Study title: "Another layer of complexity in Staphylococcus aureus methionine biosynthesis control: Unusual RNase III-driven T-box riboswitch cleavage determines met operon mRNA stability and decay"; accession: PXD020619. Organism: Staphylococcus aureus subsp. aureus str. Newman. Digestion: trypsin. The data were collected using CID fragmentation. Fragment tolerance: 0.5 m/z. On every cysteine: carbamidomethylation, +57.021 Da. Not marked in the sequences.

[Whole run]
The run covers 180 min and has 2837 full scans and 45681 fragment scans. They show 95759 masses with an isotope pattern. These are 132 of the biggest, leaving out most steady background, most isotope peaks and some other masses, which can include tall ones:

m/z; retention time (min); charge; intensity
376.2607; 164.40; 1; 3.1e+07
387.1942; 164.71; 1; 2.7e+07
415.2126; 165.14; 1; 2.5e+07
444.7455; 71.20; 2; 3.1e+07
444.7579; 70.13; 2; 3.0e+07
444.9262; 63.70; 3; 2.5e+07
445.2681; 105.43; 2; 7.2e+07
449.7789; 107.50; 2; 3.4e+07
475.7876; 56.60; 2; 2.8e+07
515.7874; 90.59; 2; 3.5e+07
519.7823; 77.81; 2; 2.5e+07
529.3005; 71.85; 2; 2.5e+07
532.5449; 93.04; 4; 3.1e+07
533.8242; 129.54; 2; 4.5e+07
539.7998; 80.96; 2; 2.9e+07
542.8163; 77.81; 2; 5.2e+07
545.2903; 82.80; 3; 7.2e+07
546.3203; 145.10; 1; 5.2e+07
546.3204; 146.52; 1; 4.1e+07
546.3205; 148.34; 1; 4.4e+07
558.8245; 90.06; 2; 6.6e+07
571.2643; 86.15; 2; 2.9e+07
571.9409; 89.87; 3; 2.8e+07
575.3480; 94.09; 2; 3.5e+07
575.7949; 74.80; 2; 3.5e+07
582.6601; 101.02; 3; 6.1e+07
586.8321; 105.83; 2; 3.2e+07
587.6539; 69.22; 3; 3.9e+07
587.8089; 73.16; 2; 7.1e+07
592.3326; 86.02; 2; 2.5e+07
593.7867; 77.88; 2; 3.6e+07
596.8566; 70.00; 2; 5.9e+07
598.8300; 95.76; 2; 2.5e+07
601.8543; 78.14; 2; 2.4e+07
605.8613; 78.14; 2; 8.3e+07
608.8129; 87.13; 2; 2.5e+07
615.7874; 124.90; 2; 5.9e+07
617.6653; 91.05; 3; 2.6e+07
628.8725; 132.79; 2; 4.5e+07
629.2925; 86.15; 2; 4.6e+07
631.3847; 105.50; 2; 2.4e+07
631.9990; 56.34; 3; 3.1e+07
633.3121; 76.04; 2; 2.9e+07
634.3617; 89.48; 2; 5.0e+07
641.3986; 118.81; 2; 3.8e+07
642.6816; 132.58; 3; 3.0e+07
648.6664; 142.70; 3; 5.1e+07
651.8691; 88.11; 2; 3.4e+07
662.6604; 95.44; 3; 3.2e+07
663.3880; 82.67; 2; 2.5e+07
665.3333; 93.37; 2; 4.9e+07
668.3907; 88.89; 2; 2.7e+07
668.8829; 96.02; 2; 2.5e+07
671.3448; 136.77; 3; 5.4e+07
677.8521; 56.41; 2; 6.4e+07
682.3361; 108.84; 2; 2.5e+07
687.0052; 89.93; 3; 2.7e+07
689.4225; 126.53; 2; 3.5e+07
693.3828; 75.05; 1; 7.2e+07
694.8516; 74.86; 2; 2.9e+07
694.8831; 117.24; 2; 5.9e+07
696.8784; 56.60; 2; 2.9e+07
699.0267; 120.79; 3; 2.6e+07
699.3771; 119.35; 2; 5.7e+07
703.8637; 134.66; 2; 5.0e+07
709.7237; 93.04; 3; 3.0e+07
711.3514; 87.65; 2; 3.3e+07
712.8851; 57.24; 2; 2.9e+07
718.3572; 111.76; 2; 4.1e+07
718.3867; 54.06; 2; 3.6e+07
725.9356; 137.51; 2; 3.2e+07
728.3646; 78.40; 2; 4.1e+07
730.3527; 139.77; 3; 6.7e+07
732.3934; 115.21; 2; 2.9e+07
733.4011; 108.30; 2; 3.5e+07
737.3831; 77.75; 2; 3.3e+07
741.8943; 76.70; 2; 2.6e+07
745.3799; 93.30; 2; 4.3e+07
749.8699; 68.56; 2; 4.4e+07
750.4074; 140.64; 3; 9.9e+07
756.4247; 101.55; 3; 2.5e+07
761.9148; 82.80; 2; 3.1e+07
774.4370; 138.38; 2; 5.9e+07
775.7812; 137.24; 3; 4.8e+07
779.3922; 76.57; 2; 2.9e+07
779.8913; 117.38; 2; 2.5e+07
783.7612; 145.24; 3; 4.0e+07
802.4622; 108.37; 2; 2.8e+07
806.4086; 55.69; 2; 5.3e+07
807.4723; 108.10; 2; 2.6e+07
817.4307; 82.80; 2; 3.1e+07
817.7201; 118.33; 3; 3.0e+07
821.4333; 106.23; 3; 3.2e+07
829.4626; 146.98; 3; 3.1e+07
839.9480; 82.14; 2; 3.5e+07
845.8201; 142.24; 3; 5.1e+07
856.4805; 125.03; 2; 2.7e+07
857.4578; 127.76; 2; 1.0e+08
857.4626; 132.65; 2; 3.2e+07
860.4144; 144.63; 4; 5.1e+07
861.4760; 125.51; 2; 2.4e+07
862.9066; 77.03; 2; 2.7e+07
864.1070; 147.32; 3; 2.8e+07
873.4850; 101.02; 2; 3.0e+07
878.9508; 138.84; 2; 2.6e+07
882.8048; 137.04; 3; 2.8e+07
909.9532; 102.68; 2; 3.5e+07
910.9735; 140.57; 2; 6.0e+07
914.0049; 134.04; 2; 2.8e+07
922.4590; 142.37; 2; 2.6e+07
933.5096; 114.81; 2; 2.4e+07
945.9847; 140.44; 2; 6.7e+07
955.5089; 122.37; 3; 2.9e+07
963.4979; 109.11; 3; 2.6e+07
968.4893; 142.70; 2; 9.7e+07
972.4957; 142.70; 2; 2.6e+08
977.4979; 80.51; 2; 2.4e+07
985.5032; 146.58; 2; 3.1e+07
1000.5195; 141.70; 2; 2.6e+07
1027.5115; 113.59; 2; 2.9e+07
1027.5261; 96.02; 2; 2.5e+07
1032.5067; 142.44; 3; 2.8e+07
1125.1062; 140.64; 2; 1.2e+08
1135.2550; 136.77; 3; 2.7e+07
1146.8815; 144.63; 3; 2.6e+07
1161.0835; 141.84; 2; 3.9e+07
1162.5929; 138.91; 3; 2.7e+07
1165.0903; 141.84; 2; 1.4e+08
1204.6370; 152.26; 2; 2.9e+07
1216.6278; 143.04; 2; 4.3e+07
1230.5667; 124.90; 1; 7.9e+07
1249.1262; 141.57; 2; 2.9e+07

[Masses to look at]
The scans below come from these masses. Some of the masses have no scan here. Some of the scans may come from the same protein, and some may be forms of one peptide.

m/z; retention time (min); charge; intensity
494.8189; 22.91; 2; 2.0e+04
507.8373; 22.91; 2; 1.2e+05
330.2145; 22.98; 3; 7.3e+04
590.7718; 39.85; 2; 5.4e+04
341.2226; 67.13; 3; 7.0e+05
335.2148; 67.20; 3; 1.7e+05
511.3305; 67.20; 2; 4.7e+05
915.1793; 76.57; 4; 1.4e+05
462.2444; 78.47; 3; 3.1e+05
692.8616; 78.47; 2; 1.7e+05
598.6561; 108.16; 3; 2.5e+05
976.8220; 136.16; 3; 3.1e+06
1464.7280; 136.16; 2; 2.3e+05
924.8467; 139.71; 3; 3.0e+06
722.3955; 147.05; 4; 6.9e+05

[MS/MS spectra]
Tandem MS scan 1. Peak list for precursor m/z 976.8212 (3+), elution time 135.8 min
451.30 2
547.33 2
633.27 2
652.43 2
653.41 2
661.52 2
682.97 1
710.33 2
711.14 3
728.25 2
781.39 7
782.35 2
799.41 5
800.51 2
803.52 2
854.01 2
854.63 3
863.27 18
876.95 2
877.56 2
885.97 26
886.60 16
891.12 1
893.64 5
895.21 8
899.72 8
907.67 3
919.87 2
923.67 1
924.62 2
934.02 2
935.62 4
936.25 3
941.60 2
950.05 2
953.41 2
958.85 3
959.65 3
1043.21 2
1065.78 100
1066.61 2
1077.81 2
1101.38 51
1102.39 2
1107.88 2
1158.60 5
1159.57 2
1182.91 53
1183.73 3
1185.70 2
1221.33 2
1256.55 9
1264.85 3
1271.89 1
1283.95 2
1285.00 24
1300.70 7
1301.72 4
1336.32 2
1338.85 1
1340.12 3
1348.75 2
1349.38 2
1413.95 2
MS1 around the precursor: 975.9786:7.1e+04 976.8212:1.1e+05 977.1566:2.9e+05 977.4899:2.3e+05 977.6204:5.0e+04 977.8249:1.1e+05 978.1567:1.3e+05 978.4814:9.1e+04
Assigned peaks:
ion	m/z
y19 2+	1065.78
y21 2+	1182.91
y20 2+	1101.38
y16 2+	885.97
y23 2+	1285.00
y22 2+	1256.55
y24 3+	899.72
b7-H2O	781.39
b7	799.41
b10	1158.60
y17 2+	935.62
y8	907.67
b6	728.25
b5-H2O	547.33
b10 13C	1159.57
b7 13C	800.51
Peptide call: TMQGFYAPYVPGWDTHGLPIEQALTK[Label:13C(6)15N(2)]
Match confidence: high

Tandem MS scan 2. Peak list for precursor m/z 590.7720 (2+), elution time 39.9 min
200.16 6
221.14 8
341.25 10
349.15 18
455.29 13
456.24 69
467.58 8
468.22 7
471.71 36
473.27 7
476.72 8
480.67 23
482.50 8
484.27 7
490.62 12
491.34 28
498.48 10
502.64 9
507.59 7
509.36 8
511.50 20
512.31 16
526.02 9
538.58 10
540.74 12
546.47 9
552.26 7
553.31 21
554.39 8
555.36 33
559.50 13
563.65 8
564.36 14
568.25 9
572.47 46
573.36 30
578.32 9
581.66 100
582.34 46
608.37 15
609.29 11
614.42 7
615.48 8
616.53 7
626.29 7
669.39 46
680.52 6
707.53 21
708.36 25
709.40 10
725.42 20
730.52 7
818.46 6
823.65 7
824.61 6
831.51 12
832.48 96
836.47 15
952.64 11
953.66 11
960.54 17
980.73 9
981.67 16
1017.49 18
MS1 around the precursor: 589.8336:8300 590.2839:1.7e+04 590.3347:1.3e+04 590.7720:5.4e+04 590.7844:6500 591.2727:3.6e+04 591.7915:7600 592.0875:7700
Assigned peaks:
ion	m/z
parent-H2O 2+	581.66
y7	832.48
y4	456.24
y6	669.39
y5	555.36
b6-NH3	708.36
b6	725.42
y9	1017.49
b3	349.15
y8	960.54
b4	512.31
b5-H2O	608.37
y3	341.25
b6-NH3 13C	709.40
b2	221.14
y9 2+	509.36
b5	626.29
a4	484.27
Peptide call: YGQYNVDGEK[Label:13C(6)15N(2)]
Match confidence: very high

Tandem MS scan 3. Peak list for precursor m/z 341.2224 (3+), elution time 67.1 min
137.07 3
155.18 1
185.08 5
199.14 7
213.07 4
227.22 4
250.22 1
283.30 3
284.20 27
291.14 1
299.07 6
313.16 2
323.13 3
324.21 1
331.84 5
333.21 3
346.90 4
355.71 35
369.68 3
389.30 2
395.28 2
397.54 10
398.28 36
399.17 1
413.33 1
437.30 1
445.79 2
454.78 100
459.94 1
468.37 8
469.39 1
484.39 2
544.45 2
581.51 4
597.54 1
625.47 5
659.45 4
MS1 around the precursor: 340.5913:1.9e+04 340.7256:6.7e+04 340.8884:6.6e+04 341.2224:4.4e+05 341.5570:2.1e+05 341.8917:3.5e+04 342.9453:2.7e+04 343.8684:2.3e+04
Assigned peaks:
ion	m/z
y7 2+	454.78
y6 2+	398.28
y2	284.20
y1	185.08
b5	625.47
y5	659.45
b2	227.22
y6-H2O 2+	389.30
b5 2+	313.16
Peptide call: ILK[Label:13C(6)15N(2)]DFIVR[Label:13C(6)15N(4)]
Match confidence: very high

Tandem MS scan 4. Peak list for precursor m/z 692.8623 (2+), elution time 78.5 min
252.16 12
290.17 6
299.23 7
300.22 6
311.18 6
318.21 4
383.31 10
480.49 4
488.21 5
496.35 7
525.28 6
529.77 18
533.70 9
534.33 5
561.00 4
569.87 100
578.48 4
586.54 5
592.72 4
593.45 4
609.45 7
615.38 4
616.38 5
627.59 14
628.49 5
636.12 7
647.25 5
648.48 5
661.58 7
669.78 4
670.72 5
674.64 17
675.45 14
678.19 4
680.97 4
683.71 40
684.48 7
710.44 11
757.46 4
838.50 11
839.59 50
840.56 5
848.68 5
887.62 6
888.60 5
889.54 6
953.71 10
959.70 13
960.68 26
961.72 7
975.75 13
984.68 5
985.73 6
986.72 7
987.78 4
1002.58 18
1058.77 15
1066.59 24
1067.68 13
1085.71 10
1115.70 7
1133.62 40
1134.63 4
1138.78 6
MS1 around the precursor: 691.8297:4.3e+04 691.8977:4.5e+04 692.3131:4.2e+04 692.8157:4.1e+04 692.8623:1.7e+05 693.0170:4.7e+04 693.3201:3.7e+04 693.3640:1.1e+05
Assigned peaks:
ion	m/z
y9 2+	569.87
y7	839.59
parent-H2O 2+	683.71
b9	1133.62
b8	1002.58
y10 2+	627.59
y8	975.75
y2	252.16
y6	710.44
y3	383.31
b9-H2O	1115.70
y4	496.35
y5	609.45
b7	889.54
y9	1138.78
y7 13C	840.56
b8-H2O	984.68
b9 13C	1134.63
Peptide call: MDYK[Label:13C(6)15N(2)]ETLLMPK[Label:13C(6)15N(2)]
Match confidence: very high

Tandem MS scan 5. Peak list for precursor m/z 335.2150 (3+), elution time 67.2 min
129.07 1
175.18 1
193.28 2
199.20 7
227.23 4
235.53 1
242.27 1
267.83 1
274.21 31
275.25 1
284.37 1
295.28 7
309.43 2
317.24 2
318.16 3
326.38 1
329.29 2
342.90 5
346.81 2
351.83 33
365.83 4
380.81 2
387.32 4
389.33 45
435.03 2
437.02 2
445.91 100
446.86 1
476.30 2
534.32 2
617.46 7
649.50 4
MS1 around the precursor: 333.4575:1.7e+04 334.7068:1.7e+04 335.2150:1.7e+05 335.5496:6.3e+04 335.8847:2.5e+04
Relative to scan 3, the neutral mass is about 18.02 Da lighter. The peaks in common include that scan's b2. Shifted by that mass, divided by the ion's charge: scan 3's y6 2+ to 389.33, y7 2+ to 445.91.
Assigned peaks:
ion	m/z
y7 2+	445.91
y6 2+	389.33
y2	274.21
b5	617.46
a2	199.20
y5	649.50
y3	387.32
b2	227.23
b6 2+	365.83
parent-H2O 3+	329.29
b5 2+	309.43
Peptide call: ILKDFIVR
Match confidence: very high

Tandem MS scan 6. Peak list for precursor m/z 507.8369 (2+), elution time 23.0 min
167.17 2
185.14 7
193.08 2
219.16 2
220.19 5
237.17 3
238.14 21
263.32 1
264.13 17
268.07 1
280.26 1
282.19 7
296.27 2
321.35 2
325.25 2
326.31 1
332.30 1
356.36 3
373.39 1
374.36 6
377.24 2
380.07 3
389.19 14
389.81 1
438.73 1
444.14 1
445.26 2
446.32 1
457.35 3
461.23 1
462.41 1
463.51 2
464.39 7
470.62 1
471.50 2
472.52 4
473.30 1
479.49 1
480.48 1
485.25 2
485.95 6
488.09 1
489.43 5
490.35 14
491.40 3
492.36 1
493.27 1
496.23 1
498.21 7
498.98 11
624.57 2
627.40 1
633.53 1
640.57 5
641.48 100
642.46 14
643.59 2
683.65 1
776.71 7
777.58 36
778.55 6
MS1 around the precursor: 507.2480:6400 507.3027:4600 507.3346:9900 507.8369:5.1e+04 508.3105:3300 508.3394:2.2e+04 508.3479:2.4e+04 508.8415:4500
Assigned peaks:
ion	m/z
y5	641.48
y6	777.58
b2	238.14
y5 13C	642.46
y6 2+	389.19
parent-H2O 2+	498.98
y1	185.14
y6 13C	778.55
b3	374.36
b2-H2O	220.19
y7 2+	457.35
b3-H2O	356.36
y1-H2O	167.17
Peptide call: TK[Label:13C(6)15N(2)]K[Label:13C(6)15N(2)]PVIFR[Label:13C(6)15N(4)]
Match confidence: very high

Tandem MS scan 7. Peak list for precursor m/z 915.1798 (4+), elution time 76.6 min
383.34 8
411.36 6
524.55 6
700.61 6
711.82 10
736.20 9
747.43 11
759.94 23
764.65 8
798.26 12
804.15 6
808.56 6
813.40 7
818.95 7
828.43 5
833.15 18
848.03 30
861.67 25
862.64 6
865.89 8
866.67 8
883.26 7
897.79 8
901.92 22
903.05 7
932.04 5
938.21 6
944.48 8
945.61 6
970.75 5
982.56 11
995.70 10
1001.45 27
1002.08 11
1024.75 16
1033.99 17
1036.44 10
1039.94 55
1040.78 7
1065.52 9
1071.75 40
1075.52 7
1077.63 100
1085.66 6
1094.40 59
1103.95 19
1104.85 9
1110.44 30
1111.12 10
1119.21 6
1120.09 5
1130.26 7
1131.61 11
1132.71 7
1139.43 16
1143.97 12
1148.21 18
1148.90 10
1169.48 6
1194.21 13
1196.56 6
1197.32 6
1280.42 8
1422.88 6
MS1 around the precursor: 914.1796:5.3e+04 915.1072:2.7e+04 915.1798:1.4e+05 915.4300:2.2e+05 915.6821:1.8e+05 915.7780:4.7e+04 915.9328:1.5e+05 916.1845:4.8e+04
Assigned peaks:
ion	m/z
y31 3+	1077.63
y30 3+	1039.94
y32 3+	1110.44
y29 3+	1001.45
y22 3+	759.94
y21 2+	1103.95
y33 3+	1148.21
y19 2+	1024.75
y22 2+	1139.43
y23 3+ or y15 2+	798.26
y28 3+	982.56
y10	1131.61
y14 2+	747.43
b30 3+ or a10	1036.44
y13 2+	711.82
y21 3+	736.20
y16 2+	866.67
y10 13C	1132.71
y7-NH3	813.40
y23 2+	1196.56
b4-H2O	411.36
b8	828.43
Peptide call: ESLVINGDHVTTDAGTGCVHTAPGHGEDDYIVGQK[Label:13C(6)15N(2)]
Match confidence: very high

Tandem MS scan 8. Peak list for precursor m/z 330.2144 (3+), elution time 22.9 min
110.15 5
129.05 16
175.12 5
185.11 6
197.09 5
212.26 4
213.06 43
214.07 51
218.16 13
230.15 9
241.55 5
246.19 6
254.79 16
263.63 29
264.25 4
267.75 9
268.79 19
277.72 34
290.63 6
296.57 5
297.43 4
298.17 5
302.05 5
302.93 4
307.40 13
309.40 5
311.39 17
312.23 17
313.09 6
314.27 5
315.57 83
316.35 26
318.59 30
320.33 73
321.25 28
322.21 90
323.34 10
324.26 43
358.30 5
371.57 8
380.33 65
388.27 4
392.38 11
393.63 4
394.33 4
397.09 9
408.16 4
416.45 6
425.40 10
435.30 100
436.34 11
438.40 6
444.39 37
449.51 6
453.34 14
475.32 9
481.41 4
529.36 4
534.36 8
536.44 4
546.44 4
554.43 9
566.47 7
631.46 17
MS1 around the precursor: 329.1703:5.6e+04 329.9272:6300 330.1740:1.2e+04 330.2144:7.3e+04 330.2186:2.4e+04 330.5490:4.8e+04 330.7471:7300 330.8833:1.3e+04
Assigned peaks:
ion	m/z
y3	435.30
y2	322.21
y6 2+	380.33
parent-H2O 3+	324.26
y7 2+	444.39
b5 2+	277.72
b5-H2O 2+	268.79
y5	631.46
y3 2+	218.16
y3 13C	436.34
y4 2+	267.75
b2	230.15
b5	554.43
y4	534.36
b3	358.30
y1	175.12
b2-H2O	212.26
Peptide call: TKKPVIFR
Match confidence: very high

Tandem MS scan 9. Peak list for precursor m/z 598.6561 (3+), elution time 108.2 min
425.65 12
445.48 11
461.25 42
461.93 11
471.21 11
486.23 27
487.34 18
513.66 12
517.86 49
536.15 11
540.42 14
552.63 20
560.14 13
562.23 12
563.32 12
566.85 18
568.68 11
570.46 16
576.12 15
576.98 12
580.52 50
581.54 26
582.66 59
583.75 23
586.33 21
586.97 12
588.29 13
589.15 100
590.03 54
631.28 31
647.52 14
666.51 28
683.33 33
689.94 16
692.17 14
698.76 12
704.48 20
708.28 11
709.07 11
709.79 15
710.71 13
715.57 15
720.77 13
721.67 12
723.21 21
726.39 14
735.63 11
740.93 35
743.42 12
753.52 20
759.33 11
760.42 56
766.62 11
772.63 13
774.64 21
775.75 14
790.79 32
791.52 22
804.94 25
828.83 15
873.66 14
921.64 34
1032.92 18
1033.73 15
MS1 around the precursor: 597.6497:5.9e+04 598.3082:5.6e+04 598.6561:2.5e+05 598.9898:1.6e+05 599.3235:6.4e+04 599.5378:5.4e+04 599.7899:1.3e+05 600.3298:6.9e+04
Assigned peaks:
ion	m/z
b10 2+	582.66
y6	760.42
b9 2+	517.86
b8 2+	461.25
b8	921.64
y5	631.28
b12 2+	689.94
y10 2+	586.97
Peptide call: VR[Label:13C(6)15N(4)]QDILDAIENTNFK[Label:13C(6)15N(2)]
Match confidence: very high

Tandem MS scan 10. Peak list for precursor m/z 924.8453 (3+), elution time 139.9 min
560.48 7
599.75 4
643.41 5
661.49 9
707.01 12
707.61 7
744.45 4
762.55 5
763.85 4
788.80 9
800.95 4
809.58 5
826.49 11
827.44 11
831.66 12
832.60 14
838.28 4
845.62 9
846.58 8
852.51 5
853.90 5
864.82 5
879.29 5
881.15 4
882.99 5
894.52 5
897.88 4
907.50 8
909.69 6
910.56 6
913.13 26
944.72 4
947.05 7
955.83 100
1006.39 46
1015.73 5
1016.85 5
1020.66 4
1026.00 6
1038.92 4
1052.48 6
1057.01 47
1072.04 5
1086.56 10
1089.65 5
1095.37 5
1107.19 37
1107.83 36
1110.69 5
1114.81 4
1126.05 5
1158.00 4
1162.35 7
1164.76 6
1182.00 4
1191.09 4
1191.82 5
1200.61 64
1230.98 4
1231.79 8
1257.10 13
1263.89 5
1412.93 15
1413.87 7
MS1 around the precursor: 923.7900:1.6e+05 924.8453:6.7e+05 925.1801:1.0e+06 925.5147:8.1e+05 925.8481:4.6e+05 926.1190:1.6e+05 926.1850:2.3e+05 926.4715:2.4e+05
Assigned peaks:
ion	m/z
y17 2+	955.83
y21 2+	1200.61
y19 2+	1057.01
y18 2+	1006.39
y20 2+	1107.19
y13	1412.93
y22 2+	1257.10
y13 2+	707.01
y7	831.66
b5	661.49
b7-H2O	845.62
y16 2+	907.50
b4	560.48
y13 13C	1413.87
y9	1015.73
b6	762.55
y10	1114.81
y8	944.72
Peptide call: FIIWTTTPWTIPSNVAITVHPELK[Label:13C(6)15N(2)]
Match confidence: very high

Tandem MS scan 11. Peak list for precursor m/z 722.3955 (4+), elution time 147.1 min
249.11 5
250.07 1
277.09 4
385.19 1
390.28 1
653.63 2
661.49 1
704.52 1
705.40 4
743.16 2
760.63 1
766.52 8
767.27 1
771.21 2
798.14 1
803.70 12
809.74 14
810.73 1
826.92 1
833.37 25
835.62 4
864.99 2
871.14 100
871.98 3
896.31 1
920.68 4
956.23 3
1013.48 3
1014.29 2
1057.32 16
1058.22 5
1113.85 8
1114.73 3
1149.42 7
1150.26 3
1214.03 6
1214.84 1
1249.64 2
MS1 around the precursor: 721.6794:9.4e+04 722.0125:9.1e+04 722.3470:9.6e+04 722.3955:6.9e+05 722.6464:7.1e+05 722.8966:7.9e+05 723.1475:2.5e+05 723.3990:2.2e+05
Assigned peaks:
ion	m/z
y15 2+	871.14
y23 3+ or a8	833.37
y19 2+	1057.32
y22 3+	809.74
y22-H2O 3+	803.70
y20 2+	1113.85
y21 2+	1149.42
y22 2+	1214.03
a2	249.11
y16 2+	920.68
y14 2+	835.62
b2	277.09
y18 2+	1013.48
y17 2+	956.23
y13 2+	771.21
y23 2+	1249.64
b3	390.28
Peptide call: YIIAEALSDAVAEALDWDK[Label:13C(6)15N(2)]ASIK[Label:13C(6)15N(2)]LEK[Label:13C(6)15N(2)]
Match confidence: high

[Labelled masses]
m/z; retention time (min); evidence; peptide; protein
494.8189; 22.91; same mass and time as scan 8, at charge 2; TKKPVIFR; ileS
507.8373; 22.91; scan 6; TK[Label:13C(6)15N(2)]K[Label:13C(6)15N(2)]PVIFR[Label:13C(6)15N(4)]; ileS
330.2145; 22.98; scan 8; TKKPVIFR; ileS
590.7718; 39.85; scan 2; YGQYNVDGEK[Label:13C(6)15N(2)]; ileS (or a close relative)
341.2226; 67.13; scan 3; ILK[Label:13C(6)15N(2)]DFIVR[Label:13C(6)15N(4)]; ileS
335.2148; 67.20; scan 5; ILKDFIVR; ileS
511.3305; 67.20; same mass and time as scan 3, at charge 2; ILK[Label:13C(6)15N(2)]DFIVR[Label:13C(6)15N(4)]; ileS
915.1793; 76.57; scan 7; ESLVINGDHVTTDAGTGCVHTAPGHGEDDYIVGQK[Label:13C(6)15N(2)]; ileS
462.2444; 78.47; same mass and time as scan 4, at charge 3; MDYK[Label:13C(6)15N(2)]ETLLMPK[Label:13C(6)15N(2)]; ileS
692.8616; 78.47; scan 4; MDYK[Label:13C(6)15N(2)]ETLLMPK[Label:13C(6)15N(2)]; ileS
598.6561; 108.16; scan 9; VR[Label:13C(6)15N(4)]QDILDAIENTNFK[Label:13C(6)15N(2)]; ileS
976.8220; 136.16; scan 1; TMQGFYAPYVPGWDTHGLPIEQALTK[Label:13C(6)15N(2)]; ileS
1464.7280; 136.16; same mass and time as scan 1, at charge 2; TMQGFYAPYVPGWDTHGLPIEQALTK[Label:13C(6)15N(2)]; ileS
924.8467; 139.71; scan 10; FIIWTTTPWTIPSNVAITVHPELK[Label:13C(6)15N(2)]; ileS
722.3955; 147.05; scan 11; YIIAEALSDAVAEALDWDK[Label:13C(6)15N(2)]ASIK[Label:13C(6)15N(2)]LEK[Label:13C(6)15N(2)]; ileS

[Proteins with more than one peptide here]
- Scans 1, 2, 3, 4, 5, 6, 7, 8, 9, 10 and 11: 9 peptides of Isoleucine--tRNA ligase (ileS, A6QG93). These scans cover residues 1-11, 72-79, 82-107, 227-286, 306-340, 400-407 and 419-433 of its 917 residues. 1 of the peptides could also come from a close relative.